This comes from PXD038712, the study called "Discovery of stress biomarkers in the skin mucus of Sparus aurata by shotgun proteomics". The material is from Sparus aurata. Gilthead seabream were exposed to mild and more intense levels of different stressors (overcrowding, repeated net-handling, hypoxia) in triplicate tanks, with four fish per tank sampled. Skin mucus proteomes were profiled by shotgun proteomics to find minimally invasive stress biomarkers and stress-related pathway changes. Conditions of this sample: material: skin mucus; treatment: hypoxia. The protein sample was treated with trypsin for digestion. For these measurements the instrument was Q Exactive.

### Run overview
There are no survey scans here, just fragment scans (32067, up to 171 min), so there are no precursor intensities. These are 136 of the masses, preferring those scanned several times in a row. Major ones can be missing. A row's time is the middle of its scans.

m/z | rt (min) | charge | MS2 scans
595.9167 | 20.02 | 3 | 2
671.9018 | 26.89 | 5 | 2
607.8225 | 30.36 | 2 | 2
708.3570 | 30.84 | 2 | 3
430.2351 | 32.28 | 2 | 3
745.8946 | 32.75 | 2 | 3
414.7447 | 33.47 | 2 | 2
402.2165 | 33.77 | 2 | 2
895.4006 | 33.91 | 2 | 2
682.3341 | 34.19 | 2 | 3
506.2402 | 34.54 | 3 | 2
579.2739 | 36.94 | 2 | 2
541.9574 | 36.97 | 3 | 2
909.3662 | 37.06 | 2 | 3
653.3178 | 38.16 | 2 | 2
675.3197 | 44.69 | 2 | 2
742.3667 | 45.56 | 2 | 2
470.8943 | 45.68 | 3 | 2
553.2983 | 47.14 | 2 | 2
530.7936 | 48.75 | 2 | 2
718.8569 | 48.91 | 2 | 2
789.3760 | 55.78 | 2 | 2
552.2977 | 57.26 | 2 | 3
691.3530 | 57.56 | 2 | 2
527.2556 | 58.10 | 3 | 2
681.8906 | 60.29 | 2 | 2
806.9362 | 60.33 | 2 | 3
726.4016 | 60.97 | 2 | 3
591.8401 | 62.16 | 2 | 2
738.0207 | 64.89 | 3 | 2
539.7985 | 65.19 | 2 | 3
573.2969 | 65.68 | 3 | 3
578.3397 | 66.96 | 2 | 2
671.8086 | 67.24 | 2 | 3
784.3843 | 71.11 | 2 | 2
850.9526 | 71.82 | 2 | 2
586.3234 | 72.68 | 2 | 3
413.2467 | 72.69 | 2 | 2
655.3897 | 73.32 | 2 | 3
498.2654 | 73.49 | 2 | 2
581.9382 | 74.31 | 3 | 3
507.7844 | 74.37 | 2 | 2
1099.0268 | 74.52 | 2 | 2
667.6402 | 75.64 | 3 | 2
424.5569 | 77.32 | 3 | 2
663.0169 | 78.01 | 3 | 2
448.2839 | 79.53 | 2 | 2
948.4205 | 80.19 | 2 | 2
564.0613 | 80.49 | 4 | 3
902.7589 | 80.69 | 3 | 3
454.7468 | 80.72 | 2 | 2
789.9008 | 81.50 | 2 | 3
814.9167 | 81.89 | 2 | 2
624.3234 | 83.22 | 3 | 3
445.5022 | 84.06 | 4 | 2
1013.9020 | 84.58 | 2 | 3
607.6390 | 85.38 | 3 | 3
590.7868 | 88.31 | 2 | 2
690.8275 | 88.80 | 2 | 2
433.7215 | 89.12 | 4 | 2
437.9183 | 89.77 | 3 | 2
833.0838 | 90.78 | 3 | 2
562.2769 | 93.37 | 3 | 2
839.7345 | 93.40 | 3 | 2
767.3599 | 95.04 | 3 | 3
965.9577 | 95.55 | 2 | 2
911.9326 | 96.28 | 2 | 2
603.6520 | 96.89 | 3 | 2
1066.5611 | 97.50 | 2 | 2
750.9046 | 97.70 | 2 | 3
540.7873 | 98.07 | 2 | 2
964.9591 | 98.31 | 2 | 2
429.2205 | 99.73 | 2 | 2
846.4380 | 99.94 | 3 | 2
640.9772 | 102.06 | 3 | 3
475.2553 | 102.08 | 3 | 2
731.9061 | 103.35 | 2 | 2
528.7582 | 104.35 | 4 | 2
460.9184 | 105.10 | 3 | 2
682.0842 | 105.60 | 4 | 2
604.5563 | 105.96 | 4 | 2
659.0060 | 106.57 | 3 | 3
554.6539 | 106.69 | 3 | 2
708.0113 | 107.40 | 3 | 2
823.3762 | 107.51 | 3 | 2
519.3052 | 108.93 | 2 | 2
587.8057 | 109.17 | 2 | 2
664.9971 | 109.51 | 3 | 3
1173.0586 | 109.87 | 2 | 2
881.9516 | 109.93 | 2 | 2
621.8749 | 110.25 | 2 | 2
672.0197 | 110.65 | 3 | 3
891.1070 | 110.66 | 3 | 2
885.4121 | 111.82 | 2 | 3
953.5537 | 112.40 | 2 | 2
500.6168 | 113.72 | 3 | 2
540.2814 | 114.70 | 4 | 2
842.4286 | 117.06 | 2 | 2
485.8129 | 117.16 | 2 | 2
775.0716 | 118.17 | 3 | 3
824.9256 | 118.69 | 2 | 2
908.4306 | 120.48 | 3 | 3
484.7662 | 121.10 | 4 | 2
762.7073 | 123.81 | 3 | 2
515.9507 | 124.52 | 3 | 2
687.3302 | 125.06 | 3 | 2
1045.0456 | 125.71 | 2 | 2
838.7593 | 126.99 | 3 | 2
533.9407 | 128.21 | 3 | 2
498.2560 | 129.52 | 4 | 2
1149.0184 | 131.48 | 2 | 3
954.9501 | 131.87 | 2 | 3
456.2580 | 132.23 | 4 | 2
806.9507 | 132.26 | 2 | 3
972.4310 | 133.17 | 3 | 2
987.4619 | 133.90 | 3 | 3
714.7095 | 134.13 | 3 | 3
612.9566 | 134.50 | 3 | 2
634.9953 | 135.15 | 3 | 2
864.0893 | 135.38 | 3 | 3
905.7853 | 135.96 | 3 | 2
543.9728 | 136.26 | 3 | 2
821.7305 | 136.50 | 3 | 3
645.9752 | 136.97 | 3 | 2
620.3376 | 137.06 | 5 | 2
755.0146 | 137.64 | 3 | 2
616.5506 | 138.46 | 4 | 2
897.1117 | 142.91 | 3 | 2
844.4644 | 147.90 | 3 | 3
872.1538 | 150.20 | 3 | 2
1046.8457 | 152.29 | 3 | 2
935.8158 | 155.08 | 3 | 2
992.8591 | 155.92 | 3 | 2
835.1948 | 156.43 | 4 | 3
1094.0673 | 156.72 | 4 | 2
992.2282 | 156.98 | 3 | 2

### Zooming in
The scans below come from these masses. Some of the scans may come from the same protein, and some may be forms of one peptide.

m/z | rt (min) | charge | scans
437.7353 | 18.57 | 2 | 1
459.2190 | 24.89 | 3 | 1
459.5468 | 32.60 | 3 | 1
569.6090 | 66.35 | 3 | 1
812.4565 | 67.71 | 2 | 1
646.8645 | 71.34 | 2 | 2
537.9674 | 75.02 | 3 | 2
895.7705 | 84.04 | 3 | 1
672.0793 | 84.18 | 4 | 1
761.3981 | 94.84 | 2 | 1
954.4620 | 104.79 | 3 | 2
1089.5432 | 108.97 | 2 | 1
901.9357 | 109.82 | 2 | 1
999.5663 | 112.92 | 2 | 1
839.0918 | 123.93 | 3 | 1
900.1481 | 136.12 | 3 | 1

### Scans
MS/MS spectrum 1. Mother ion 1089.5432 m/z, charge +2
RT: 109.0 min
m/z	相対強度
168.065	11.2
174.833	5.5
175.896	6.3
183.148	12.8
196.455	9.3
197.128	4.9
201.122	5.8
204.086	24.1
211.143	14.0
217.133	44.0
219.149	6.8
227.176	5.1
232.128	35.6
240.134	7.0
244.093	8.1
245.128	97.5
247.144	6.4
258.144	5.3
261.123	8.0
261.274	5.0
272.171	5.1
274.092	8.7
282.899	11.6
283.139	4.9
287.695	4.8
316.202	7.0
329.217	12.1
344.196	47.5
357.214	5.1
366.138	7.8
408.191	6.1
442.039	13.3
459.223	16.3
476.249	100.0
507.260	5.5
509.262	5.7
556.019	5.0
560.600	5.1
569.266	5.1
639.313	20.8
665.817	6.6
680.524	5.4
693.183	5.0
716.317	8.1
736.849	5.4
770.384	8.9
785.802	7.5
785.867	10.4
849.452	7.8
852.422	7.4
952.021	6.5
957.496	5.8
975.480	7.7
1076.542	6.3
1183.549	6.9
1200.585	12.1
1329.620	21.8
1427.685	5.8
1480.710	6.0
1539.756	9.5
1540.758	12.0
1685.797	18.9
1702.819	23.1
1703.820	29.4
Fragment matches:
mz,ion
232.128,y(2) +VN
476.249,y(4) +PF
639.313,y(5) +Y
849.452,y(7) +PL
201.122,b(2) +LS
258.144,b(3) +G
357.214,b(4) +V
957.496,b(9)
1200.585,b(11) +QD
1329.620,b(12) +E
1539.756,b(14) +PL
770.384,b(14)(2+)
1702.819,b(15) +Y
459.223,y(4)-NH3
240.134,b(3)-H2O
1183.549,b(11)-NH3
1685.797,b(15)-NH3
329.217,a(4)
344.196,internal PFV
408.191,internal YPF
507.260,internal YPFV
1540.758,b(14) M+1
1703.820,b(15) M+1
Best candidate: LSGVQENKTQDEPLYPFVN
Conf.: 99%

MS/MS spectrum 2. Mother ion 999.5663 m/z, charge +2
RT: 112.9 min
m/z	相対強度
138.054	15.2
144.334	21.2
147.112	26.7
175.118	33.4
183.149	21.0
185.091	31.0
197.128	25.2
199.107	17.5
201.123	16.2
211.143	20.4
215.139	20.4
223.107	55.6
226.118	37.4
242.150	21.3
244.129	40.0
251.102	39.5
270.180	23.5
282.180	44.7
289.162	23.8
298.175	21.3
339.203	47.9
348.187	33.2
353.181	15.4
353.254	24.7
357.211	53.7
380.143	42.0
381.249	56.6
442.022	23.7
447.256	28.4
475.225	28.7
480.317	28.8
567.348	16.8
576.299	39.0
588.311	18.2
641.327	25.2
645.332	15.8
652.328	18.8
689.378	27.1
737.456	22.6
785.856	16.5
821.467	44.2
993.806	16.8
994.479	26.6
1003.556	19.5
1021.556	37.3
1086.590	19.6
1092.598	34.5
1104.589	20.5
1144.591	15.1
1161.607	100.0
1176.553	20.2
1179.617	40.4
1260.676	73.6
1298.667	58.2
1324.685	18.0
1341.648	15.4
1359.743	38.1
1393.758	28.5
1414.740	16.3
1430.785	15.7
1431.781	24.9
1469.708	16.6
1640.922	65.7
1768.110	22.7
Fragment matches:
mz,ion
147.112,y(1) +K
348.187,y(3) +NS
447.256,y(4) +V
576.299,y(5) +E
689.378,y(6) +I
1104.589,y(10)
1161.607,y(11) +G
1260.676,y(12) +V
1359.743,y(13) +V
1430.785,y(14) +A
1640.922,y(16) +PL
244.129,b(2) +DK
357.211,b(3) +L
567.348,b(5) +PL
737.456,b(7) +AV
1086.590,y(10)-H2O
1144.591,y(11)-NH3
226.118,b(2)-H2O
339.203,b(3)-H2O
270.180,internal AVV
282.180,internal PLA
381.249,internal PLAV
480.317,internal PLAVV
1431.781,y(14) M+1
Best candidate: DKLPLAVVGSNTIIEVNSK picked at isotope +1
Conf.: 99%

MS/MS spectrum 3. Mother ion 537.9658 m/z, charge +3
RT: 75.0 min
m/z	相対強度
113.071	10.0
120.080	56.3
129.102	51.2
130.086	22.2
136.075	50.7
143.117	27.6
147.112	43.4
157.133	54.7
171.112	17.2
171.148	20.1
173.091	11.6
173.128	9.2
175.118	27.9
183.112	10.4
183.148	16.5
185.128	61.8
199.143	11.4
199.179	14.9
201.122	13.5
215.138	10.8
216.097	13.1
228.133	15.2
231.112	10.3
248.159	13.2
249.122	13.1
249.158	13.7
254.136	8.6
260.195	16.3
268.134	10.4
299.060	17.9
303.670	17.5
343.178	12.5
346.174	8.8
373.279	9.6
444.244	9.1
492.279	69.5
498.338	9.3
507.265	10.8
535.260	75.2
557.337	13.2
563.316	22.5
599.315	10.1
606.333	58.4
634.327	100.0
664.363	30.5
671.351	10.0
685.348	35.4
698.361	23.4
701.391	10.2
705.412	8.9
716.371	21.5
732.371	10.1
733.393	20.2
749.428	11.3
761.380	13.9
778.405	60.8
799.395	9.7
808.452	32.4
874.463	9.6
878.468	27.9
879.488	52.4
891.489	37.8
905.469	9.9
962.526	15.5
Fragment matches:
mz,ion
147.112,y(1) +K
260.195,y(2) +L
373.279,y(3) +L
808.452,y(7)
879.488,y(8) +A
535.260,b(4)
268.134,b(4)(2+)
634.327,b(5) +V
733.393,b(6) +V
129.102,y(1)-H2O
130.086,y(1)-NH3
716.371,b(6)-NH3
507.265,a(4)
606.333,a(5)
228.133,internal VAG
136.075,Imm-Y
Best candidate: YRSQVVAGTNYLLK
Conf.: 99%

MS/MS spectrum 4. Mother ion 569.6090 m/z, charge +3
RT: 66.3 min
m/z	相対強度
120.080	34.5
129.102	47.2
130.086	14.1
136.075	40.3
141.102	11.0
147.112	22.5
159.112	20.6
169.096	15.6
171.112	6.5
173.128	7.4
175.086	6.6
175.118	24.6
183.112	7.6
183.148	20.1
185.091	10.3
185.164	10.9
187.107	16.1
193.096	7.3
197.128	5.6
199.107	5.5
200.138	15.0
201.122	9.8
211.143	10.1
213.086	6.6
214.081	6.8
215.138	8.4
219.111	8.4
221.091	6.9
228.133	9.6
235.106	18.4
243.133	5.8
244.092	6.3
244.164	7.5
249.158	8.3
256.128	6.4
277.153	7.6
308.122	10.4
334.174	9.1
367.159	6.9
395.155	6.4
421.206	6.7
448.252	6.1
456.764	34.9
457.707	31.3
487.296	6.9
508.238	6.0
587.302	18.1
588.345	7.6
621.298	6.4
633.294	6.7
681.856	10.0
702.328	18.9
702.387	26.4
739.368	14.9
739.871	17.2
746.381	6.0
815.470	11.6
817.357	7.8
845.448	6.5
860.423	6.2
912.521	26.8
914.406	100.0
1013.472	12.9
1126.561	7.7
Fragment matches:
mz,ion
175.118,y(1) +R
587.302,y(4) +FHQ
702.328,y(5) +D
817.357,y(6) +D
914.406,y(7) +P
457.707,y(7)(2+)
1013.472,y(8) +V
1126.561,y(9) +L
187.107,b(2) +VS
169.096,b(2)-H2O
256.128,b(3)-H2O
159.112,a(2)
308.122,internal SGY
334.174,internal GYL
395.155,internal SSGY
421.206,internal SGYL
120.080,Imm-F
136.075,Imm-Y
Best candidate: VSSSGYLVPDDFHQR
Conf.: 99%
Likely also present: GGIPLNTGAALR/2 at m/z 570.33, with b(3) 228.133, y(5) 487.296, y(6) 588.345, y(7) 702.387, y(8) 815.470, y(9) 912.521

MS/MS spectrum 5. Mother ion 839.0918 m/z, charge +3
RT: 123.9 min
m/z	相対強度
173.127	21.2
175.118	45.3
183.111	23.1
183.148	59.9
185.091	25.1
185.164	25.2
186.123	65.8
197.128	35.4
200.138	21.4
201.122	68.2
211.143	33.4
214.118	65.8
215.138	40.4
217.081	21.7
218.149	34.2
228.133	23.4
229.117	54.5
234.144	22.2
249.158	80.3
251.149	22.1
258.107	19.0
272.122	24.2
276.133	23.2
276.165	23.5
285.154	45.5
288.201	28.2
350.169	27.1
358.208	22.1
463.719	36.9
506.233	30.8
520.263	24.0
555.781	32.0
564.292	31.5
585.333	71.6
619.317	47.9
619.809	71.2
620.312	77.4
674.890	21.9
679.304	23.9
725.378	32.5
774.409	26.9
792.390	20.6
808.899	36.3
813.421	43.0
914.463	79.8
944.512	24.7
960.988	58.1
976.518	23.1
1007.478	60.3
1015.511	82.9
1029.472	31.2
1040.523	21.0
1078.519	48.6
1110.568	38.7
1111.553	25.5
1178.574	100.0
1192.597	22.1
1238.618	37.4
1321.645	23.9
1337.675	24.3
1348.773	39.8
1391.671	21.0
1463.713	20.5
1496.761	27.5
Fragment matches:
mz,ion
175.118,y(1) +R
288.201,y(2) +L
585.333,y(5) +PAE
813.421,y(7) +NN
914.463,y(8) +T
1015.511,y(9) +T
1178.574,y(10) +Y
211.143,b(2) +PL
463.719,b(8)(2+)
520.263,b(9)(2+) +L
555.781,b(10)(2+) +A
1238.618,b(11) +Q
619.809,b(11)(2+)
1337.675,b(12) +V
792.390,b(14)-H2O(2+)
183.148,a(2)
620.312,b(11)(2+) M+1
Best candidate: PLSQAYHELAQVYTTNNPAELR
Conf.: 90%

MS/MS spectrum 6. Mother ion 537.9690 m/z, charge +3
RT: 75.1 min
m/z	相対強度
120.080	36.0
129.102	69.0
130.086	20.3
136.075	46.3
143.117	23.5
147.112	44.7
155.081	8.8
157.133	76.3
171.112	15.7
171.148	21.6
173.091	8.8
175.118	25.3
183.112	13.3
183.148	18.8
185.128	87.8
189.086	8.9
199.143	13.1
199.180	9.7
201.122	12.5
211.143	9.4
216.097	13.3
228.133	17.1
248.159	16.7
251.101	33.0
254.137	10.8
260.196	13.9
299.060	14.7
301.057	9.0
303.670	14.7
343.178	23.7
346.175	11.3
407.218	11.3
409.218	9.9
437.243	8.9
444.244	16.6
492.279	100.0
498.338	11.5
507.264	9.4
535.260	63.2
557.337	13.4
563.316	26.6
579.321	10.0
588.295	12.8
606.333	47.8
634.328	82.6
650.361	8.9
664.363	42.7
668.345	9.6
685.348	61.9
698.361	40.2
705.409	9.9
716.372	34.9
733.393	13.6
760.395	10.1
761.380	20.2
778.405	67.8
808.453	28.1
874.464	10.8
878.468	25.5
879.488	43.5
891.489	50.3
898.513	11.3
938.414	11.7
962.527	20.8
The same precursor as scan 3 and at about the same time. The peaks in common include scan 3's b(4), b(5), b(6), y(1), y(2), y(7) and y(8).
Fragment matches:
mz,ion
147.112,y(1) +K
260.196,y(2) +L
808.453,y(7)
879.488,y(8) +A
535.260,b(4)
634.328,b(5) +V
733.393,b(6) +V
129.102,y(1)-H2O
130.086,y(1)-NH3
716.372,b(6)-NH3
507.264,a(4)
606.333,a(5)
228.133,internal VAG
136.075,Imm-Y
Best candidate: YRSQVVAGTNYLLK
Conf.: 90%

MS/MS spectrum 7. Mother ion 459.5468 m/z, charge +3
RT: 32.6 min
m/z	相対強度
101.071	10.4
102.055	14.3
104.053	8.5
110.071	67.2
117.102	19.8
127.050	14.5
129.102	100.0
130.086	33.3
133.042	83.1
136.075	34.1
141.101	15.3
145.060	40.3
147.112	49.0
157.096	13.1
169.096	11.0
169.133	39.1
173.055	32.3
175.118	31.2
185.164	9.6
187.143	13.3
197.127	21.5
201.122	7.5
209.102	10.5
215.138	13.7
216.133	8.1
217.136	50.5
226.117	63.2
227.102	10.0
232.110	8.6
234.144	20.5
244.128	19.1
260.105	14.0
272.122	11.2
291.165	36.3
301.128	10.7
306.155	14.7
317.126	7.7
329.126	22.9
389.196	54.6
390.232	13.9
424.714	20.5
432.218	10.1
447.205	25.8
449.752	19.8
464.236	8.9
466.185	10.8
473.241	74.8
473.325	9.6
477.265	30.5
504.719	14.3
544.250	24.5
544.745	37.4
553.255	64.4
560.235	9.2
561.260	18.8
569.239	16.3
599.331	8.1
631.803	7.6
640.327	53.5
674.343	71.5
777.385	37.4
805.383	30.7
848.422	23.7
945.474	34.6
Fragment matches:
mz,ion
147.112,y(1) +K
234.144,y(2) +S
291.165,y(3) +G
390.232,y(4) +V
477.265,y(5) +S
640.327,y(6) +Y
777.385,y(7) +H
389.196,y(7)(2+)
848.422,y(8) +A
424.714,y(8)(2+)
945.474,y(9) +P
473.241,y(9)(2+)
553.255,y(10)(2+) +C[Carbamidomethyl]
173.055,b(2) +N[Deamidated]G
272.122,b(3) +V
129.102,y(1)-H2O
130.086,y(1)-NH3
216.133,y(2)-H2O
464.236,y(9)-H2O(2+)
544.250,y(10)-H2O(2+)
544.745,y(10)-NH3(2+)
145.060,a(2)
244.128,a(3)
141.101,internal PA-CO
157.096,internal GV
169.096,internal PA
209.102,internal AH
232.110,internal VC[Carbamidomethyl]-CO
260.105,internal VC[Carbamidomethyl]
301.128,internal HY
306.155,internal PAH
317.126,internal GVC[Carbamidomethyl]
329.126,internal C[Carbamidomethyl]PA
466.185,internal C[Carbamidomethyl]PAH
110.071,Imm-H
133.042,Imm-C(cam)
136.075,Imm-Y
Best candidate: N[Deamidated]GVC[Carbamidomethyl]PAHYSVGSK
Conf.: 95%

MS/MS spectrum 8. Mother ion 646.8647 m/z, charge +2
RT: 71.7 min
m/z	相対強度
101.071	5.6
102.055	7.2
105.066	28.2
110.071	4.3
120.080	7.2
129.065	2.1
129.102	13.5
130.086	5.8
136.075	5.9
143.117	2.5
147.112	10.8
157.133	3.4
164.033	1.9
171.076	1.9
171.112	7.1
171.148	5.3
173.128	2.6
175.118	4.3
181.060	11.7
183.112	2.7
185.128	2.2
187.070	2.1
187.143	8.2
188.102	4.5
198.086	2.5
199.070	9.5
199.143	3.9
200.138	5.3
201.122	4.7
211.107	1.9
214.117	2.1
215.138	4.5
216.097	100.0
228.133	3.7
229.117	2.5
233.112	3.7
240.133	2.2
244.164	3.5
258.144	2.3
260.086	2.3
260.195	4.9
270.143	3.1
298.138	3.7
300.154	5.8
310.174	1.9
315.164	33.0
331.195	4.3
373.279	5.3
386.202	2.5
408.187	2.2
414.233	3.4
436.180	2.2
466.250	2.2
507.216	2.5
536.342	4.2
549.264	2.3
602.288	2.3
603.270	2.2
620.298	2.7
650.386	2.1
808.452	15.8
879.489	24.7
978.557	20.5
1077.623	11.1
Compared with scan 3, the neutral mass is about 319.16 Da lighter. The peaks in common include scan 3's y(1), y(2), y(3), y(7) and y(8). Moved by the same mass: that scan's b(4) to 216.097 (b(2) here), b(5) to 315.164 (b(3) here), b(6) to 414.233 (b(4) here).
Fragment matches:
mz,ion
147.112,y(1) +K
260.195,y(2) +L
373.279,y(3) +L
536.342,y(4) +Y
650.386,y(5) +N
808.452,y(7) +GT
879.489,y(8) +A
978.557,y(9) +V
1077.623,y(10) +V
216.097,b(2) +SQ
315.164,b(3) +V
414.233,b(4) +V
129.102,y(1)-H2O
130.086,y(1)-NH3
198.086,b(2)-H2O
199.070,b(2)-NH3
298.138,b(3)-NH3
188.102,a(2)
129.065,internal AG
143.117,internal VA-CO
171.112,internal VA
171.148,internal VV-CO
199.143,internal VV
200.138,internal QV-CO
228.133,internal QV
436.180,internal GTNY
101.071,Imm-Q
136.075,Imm-Y
Best candidate: SQVVAGTNYLLK
Conf.: 99%

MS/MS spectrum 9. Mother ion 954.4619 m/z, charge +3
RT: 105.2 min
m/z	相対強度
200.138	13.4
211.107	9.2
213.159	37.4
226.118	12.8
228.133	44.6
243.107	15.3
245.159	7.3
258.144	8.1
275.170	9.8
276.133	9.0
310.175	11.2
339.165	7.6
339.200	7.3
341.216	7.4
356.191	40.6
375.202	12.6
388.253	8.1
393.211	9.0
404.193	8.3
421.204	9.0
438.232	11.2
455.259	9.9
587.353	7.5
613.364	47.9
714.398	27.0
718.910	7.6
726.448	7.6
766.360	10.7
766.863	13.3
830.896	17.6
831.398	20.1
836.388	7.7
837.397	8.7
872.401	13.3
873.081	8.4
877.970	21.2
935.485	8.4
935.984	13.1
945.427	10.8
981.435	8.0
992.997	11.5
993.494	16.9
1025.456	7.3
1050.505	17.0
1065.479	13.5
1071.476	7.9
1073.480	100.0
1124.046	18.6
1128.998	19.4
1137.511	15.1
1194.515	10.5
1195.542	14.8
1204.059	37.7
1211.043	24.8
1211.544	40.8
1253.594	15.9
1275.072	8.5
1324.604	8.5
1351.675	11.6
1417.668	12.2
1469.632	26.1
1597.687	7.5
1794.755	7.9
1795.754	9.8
Fragment matches:
mz,ion
275.170,y(2) +QK
388.253,y(3) +L
613.364,y(5) +PQ
726.448,y(6) +L
718.910,y(12)(2+)
877.970,y(16)(2+)
935.485,y(17)(2+) +D
992.997,y(18)(2+) +D
1050.505,y(19)(2+) +D
1124.046,y(20)(2+) +F
1204.059,y(21)(2+) +C[Carbamidomethyl]
1253.594,y(22)(2+) +V
228.133,b(2) +LN
356.191,b(3) +Q
455.259,b(4) +V
258.144,y(2)-NH3
1195.542,y(21)-NH3(2+)
211.107,b(2)-NH3
339.165,b(3)-NH3
438.232,b(4)-NH3
200.138,a(2)
339.200,internal LPQ
935.984,y(17)(2+) M+1
993.494,y(18)(2+) M+1
Best candidate: LNQVC[Carbamidomethyl]FDDDGSSSPQDRLTLPQLQK
Conf.: 99%

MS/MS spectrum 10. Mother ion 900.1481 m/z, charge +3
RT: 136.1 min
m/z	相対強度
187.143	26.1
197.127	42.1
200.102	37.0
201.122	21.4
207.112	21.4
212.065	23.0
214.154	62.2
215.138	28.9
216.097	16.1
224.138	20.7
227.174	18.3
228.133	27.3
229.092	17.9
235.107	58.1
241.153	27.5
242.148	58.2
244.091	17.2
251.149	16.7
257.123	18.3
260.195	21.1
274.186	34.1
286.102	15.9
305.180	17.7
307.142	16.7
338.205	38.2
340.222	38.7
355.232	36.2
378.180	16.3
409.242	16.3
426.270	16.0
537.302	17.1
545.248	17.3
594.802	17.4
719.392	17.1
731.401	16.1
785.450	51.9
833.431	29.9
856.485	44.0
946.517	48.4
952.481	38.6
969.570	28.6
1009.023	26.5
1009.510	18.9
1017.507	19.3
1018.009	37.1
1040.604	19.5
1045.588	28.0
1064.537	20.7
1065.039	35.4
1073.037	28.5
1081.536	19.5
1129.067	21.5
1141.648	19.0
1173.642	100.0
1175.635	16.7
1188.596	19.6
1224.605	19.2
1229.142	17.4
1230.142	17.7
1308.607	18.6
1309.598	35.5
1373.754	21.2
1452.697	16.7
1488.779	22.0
Fragment matches:
mz,ion
260.195,y(2) +LK
719.392,y(6)
833.431,y(7) +N
946.517,y(8) +L
1045.588,y(9) +V
1173.642,y(11) +GA
1373.754,y(13) +SI
1488.779,y(14) +D
952.481,y(19)(2+)
1009.023,y(20)(2+) +L
1073.037,y(21)(2+) +Q
1229.142,y(24)(2+) +LAQ
242.148,b(2) +QL
355.232,b(3) +L
426.270,b(4) +A
1064.537,y(21)-NH3(2+)
224.138,b(2)-H2O
338.205,b(3)-NH3
409.242,b(4)-NH3
537.302,b(5)-NH3
214.154,a(2)
228.133,internal GAV
1065.039,y(21)-NH3(2+) M+1
Best candidate: QLLAQQLGAESADSIGAVLNSKDELK
Conf.: 99%

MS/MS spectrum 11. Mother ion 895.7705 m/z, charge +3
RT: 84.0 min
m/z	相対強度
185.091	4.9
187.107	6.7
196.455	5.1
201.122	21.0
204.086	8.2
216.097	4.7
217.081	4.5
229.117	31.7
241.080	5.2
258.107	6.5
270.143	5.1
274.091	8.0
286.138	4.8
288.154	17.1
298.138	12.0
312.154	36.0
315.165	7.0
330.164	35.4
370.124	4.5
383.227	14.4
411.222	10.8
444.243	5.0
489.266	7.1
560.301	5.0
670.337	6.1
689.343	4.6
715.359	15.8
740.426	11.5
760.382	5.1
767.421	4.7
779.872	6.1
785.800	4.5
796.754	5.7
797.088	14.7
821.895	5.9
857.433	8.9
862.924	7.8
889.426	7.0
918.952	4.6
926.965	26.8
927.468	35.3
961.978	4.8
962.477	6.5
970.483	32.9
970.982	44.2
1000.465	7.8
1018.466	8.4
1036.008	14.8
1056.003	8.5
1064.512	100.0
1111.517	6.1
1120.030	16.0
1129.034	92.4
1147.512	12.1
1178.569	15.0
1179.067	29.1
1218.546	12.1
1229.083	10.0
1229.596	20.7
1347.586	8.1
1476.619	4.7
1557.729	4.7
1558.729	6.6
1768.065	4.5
Fragment matches:
mz,ion
821.895,y(13)(2+)
926.965,y(15)(2+) +PL
970.483,y(16)(2+) +S
1036.008,y(17)(2+) +M
1064.512,y(18)(2+) +G
1129.034,y(19)(2+) +E
1178.569,y(20)(2+) +V
1229.083,y(21)(2+) +T
229.117,b(2) +LD
330.164,b(3) +T
961.978,y(16)-NH3(2+)
1056.003,y(18)-NH3(2+)
1120.030,y(19)-H2O(2+)
312.154,b(3)-H2O
411.222,b(4)-H2O
201.122,a(2)
185.091,internal SP
217.081,internal DT
286.138,internal VEG
927.468,y(15)(2+) M+1
962.477,y(16)-NH3(2+) M+1
970.982,y(16)(2+) M+1
1179.067,y(20)(2+) M+1
Best candidate: LDTVEGMSPLAQMEEERREHVTK
Conf.: 90%
Likely also present: SVQEEAEEEAEANLDK/2 at m/z 895.90, with b(2) 187.107, b(3) 315.165, y(4) 489.266, y(5) 560.301, y(6) 689.343, y(7) 760.382, y(8) 889.426, y(9) 1018.466, y(10) 1147.512, y(11) 1218.546, y(12) 1347.586, y(13) 1476.619

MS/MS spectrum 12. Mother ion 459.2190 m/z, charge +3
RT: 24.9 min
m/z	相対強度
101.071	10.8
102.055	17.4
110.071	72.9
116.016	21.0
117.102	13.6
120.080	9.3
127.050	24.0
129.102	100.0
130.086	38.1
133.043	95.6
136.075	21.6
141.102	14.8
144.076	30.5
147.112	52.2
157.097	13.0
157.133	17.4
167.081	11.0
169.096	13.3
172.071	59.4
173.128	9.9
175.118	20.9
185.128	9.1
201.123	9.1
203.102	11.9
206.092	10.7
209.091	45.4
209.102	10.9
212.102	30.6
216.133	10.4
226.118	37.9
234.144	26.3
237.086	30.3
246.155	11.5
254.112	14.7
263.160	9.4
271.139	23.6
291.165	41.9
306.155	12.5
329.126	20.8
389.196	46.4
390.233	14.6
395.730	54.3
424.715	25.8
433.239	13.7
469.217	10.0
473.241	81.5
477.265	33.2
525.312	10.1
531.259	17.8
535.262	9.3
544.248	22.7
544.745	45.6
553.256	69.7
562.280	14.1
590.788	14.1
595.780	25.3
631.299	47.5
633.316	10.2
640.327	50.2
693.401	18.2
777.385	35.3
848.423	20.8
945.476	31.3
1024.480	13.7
Compared with scan 7, this peptide measures about 0.98 Da lighter. Recurring here: scan 7's y(6), y(7), y(7)(2+), y(8), y(8)(2+), y(9), y(9)(2+) and y(10)(2+). Moved by the same mass: scan 7's b(2) to 172.071, b(3) to 271.139.
Fragment matches:
mz,ion
147.112,y(1) +K
234.144,y(2) +S
291.165,y(3) +G
390.233,y(4) +V
477.265,y(5) +S
640.327,y(6) +Y
777.385,y(7) +H
389.196,y(7)(2+)
848.423,y(8) +A
424.715,y(8)(2+)
945.476,y(9) +P
473.241,y(9)(2+)
553.256,y(10)(2+) +C[Carbamidomethyl]
631.299,y(12)(2+) +GV
172.071,b(2) +NG
271.139,b(3) +V
129.102,y(1)-H2O
130.086,y(1)-NH3
216.133,y(2)-H2O
544.248,y(10)-H2O(2+)
544.745,y(10)-NH3(2+)
254.112,b(3)-NH3
144.076,a(2)
141.102,internal PA-CO
157.097,internal GV
169.096,internal PA
209.102,internal AH
306.155,internal PAH
329.126,internal C[Carbamidomethyl]PA
469.217,internal PAHY
110.071,Imm-H
133.043,Imm-C(cam)
136.075,Imm-Y
Best candidate: NGVC[Carbamidomethyl]PAHYSVGSK
Conf.: 99%

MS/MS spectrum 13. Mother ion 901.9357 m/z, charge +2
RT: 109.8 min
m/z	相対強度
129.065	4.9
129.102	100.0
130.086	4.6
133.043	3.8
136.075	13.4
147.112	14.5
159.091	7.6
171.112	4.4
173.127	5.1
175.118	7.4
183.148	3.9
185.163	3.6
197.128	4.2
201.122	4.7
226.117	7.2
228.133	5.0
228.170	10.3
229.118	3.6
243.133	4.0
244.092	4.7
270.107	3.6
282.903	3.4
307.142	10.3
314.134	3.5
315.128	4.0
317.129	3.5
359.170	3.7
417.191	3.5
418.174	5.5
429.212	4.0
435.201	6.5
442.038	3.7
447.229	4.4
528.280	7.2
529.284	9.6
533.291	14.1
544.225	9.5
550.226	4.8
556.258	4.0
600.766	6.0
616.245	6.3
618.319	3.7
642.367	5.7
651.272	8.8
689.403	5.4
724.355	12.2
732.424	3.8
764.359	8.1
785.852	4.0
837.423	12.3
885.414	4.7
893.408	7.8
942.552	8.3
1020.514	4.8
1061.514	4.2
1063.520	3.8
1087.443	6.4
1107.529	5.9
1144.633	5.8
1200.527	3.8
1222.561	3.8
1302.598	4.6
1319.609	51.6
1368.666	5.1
Fragment matches:
mz,ion
147.112,y(1) +K
307.142,y(2) +C[Carbamidomethyl]
435.201,y(3) +Q
550.226,y(4) +D
651.272,y(5) +T
764.359,y(6) +L
893.408,y(7) +E
1107.529,y(9) +TL
1222.561,y(10) +D
1319.609,y(11) +P
724.355,y(12)(2+) +K
1368.666,b(12)
129.102,y(1)-H2O
130.086,y(1)-NH3
417.191,y(3)-H2O
418.174,y(3)-NH3
618.319,b(11)-H2O(2+)
314.134,internal PDT
556.258,internal PDTLE
133.043,Imm-C(cam)
Best candidate: C[Pyro-carbamidomethyl]LVKPDTLELTDQC[Carbamidomethyl]K
Conf.: 70%

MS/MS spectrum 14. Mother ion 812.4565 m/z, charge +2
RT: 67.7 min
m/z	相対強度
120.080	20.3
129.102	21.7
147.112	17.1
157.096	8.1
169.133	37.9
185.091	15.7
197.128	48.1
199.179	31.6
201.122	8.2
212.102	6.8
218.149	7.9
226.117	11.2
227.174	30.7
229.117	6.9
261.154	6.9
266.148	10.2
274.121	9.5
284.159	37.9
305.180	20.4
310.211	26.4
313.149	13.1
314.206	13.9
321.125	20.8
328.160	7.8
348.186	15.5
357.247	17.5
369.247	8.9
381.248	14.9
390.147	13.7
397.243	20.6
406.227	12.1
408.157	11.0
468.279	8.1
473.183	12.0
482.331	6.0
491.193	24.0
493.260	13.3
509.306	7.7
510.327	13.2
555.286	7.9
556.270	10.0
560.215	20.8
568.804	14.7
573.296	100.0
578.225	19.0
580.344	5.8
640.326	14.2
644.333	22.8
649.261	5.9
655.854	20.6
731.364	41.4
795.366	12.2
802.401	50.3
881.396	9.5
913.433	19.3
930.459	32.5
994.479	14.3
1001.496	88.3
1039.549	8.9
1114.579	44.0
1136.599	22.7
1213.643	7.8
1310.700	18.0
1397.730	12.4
Fragment matches:
mz,ion
147.112,y(1) +K
261.154,y(2) +N
348.186,y(3) +S
573.296,y(5) +PQ
644.333,y(6) +A
731.364,y(7) +S
802.401,y(8) +A
930.459,y(9) +Q
1001.496,y(10) +A
1114.579,y(11) +I
1213.643,y(12) +V
1310.700,y(13) +P
655.854,y(13)(2+)
1397.730,y(14) +S
227.174,b(2) +LL
314.206,b(3) +S
510.327,b(5) +PV
129.102,y(1)-H2O
555.286,y(5)-H2O
556.270,y(5)-NH3
913.433,y(9)-NH3
199.179,a(2)
482.331,a(5)
157.096,internal SP-CO
169.133,internal PV-CO
185.091,internal SP
197.128,internal PV
201.122,internal LS
226.117,internal PQ
266.148,internal SPV-H2O
284.159,internal SPV
310.211,internal PVI
313.149,internal PQS
381.248,internal PVIA
397.243,internal LSPV
509.306,internal PVIAQ
580.344,internal PVIAQA
Best candidate: LLSPVIAQASAPQSNK
Conf.: 99%

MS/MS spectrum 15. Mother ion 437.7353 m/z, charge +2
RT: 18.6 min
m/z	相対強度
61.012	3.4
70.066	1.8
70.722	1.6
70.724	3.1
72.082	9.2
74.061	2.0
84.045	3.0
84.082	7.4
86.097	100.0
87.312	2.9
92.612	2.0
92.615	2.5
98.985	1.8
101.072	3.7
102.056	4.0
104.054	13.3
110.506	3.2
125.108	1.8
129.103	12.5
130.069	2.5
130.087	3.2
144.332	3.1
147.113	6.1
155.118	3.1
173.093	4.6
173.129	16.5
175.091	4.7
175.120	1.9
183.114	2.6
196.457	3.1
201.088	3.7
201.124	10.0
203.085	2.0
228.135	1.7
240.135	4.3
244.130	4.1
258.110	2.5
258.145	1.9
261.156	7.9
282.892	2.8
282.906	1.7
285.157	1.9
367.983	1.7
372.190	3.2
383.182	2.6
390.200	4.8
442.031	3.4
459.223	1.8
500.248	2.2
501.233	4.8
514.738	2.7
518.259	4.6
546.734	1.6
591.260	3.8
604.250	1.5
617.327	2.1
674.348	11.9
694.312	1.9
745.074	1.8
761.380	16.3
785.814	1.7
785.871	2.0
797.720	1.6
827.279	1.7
Fragment matches:
mz,ion
147.113,y(1) +K
261.156,y(2) +N
390.200,y(3) +E
518.259,y(4) +Q
617.327,y(5) +V
674.348,y(6) +G
761.380,y(7) +S
201.124,b(2) +LS
258.145,b(3) +G
129.103,y(1)-H2O
130.087,y(1)-NH3
244.130,y(2)-NH3
372.190,y(3)-H2O
500.248,y(4)-H2O
501.233,y(4)-NH3
183.114,b(2)-H2O
240.135,b(3)-H2O
173.129,a(2)
228.135,internal VQ
258.110,internal QE
285.157,internal GVQ
72.082,Imm-V
84.045,Imm-E-H2O
84.082,Imm-K-NH3
86.097,Imm-L/I
101.072,Imm-Q
102.056,Imm-E
Best candidate: LSGVQENK
Conf.: 99%

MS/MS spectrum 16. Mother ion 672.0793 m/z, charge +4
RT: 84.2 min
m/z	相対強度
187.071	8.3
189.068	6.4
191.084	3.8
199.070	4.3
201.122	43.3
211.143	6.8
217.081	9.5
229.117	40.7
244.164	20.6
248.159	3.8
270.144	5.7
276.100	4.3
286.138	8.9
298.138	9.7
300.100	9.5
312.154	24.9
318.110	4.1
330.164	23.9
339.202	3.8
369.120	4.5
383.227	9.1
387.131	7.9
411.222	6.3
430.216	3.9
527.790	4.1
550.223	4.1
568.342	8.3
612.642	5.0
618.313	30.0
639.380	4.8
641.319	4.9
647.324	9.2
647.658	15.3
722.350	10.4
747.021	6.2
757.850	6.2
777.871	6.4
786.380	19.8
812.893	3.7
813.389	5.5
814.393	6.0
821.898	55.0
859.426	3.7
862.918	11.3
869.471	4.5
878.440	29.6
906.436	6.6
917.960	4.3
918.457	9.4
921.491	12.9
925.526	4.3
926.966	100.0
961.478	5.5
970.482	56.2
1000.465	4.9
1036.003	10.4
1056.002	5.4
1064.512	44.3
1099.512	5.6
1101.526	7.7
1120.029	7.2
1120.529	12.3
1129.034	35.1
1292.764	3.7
Same neutral mass as scan 11, at another charge and at about the same time. The peaks in common include scan 11's b(2), b(3), y(13)(2+), y(15)(2+), y(16)(2+), y(17)(2+), y(18)(2+) and y(19)(2+).
Fragment matches:
mz,ion
248.159,y(2) +TK
925.526,y(7)
527.790,y(8)(2+) +E
722.350,y(11)(2+) +MEE
786.380,y(12)(2+) +Q
821.898,y(13)(2+) +A
878.440,y(14)(2+) +L
926.966,y(15)(2+) +P
618.313,y(15)(3+)
970.482,y(16)(2+) +S
647.324,y(16)(3+)
1036.003,y(17)(2+) +M
1064.512,y(18)(2+) +G
1129.034,y(19)(2+) +E
229.117,b(2) +LD
330.164,b(3) +T
813.389,b(21)(3+)
777.871,y(12)-NH3(2+)
812.893,y(13)-H2O(2+)
917.960,y(15)-H2O(2+)
918.457,y(15)-NH3(2+)
961.478,y(16)-H2O(2+)
1056.002,y(18)-NH3(2+)
1120.029,y(19)-H2O(2+)
1120.529,y(19)-NH3(2+)
312.154,b(3)-H2O
411.222,b(4)-H2O
201.122,a(2)
187.071,internal EG
189.068,internal GM
199.070,internal DT-H2O
211.143,internal PL
217.081,internal DT
276.100,internal GMS
286.138,internal VEG
300.100,internal EGM-H2O
318.110,internal EGM
647.658,y(16)(3+) M+1
Best candidate: LDTVEGMSPLAQMEEERREHVTK
Conf.: 99%

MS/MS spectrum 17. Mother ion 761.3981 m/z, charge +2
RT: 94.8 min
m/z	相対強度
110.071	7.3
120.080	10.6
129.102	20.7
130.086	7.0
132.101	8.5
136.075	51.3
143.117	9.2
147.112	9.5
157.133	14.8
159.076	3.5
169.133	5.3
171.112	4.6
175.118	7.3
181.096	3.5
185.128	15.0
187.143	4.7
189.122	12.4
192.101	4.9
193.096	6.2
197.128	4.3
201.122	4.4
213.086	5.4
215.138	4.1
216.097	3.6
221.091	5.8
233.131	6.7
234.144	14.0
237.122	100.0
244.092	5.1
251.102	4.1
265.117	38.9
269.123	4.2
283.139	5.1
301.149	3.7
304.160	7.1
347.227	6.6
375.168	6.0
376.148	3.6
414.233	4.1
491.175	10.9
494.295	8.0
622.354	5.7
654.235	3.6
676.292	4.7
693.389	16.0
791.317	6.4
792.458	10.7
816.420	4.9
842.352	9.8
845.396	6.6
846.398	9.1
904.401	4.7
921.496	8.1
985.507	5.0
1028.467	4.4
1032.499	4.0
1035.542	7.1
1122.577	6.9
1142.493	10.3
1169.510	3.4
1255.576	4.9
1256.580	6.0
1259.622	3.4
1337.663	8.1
Fragment matches:
mz,ion
147.112,y(1) +K
234.144,y(2) +S
347.227,y(3) +L
494.295,y(4) +F
622.354,y(5) +Q
693.389,y(6) +A
792.458,y(7) +V
921.496,y(8) +E
1035.542,y(9) +N
1122.577,y(10) +S
1337.663,y(13) +GGT
185.128,b(2) +IA
129.102,y(1)-H2O
130.086,y(1)-NH3
157.133,a(2)
216.097,internal GGT
120.080,Imm-F
Best candidate: IAGGTSNEVAQFLSK
Conf.: 99%

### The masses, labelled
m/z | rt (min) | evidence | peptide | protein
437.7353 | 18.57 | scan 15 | LSGVQENK | Cystatin-B (A0A671W695)
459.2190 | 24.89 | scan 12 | NGVC[Carbamidomethyl]PAHYSVGSK | rps19
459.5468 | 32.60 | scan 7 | N[Deamidated]GVC[Carbamidomethyl]PAHYSVGSK | rps19
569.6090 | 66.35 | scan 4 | VSSSGYLVPDDFHQR | ZNF598
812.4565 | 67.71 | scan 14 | LLSPVIAQASAPQSNK | NUP93
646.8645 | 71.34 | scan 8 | SQVVAGTNYLLK | Cystatin-B (A0A671W695)
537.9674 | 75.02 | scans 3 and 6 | YRSQVVAGTNYLLK | Cystatin-B (A0A671W695)
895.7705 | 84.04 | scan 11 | LDTVEGMSPLAQMEEERREHVTK | SEPTIN7
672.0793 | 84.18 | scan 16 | LDTVEGMSPLAQMEEERREHVTK | SEPTIN7
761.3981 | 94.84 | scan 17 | IAGGTSNEVAQFLSK | ESRP2
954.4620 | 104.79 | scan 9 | LNQVC[Carbamidomethyl]FDDDGSSSPQDRLTLPQLQK | NUP93
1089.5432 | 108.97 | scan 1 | LSGVQENKTQDEPLYPFVN | Cystatin-B (A0A671W695)
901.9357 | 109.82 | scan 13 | C[Pyro-carbamidomethyl]LVKPDTLELTDQC[Carbamidomethyl]K (uncertain) | ESRP2, if the peptide is right
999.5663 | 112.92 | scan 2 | DKLPLAVVGSNTIIEVNSK picked at isotope +1 | SEPTIN7
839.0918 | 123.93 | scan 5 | PLSQAYHELAQVYTTNNPAELR | COPS3
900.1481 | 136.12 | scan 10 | QLLAQQLGAESADSIGAVLNSKDELK | METTL14

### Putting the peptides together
- Scans 1, 3, 6, 8 and 15: 4 peptides of Cystatin-B (LOC115570103, A0A671W695). These scans cover residues 51-64 and 90-108 of its 108 residues.
- Scans 2, 11 and 16: 2 peptides of Septin (SEPTIN7, A0A671WQN1). These scans cover residues 227-245 and 320-342 of its 431 residues.
- Scans 9 and 14: 2 peptides of Nuclear pore complex protein Nup93 (NUP93, A0A671V5B0). These scans cover residues 419-443 and 646-661 of its 820 residues.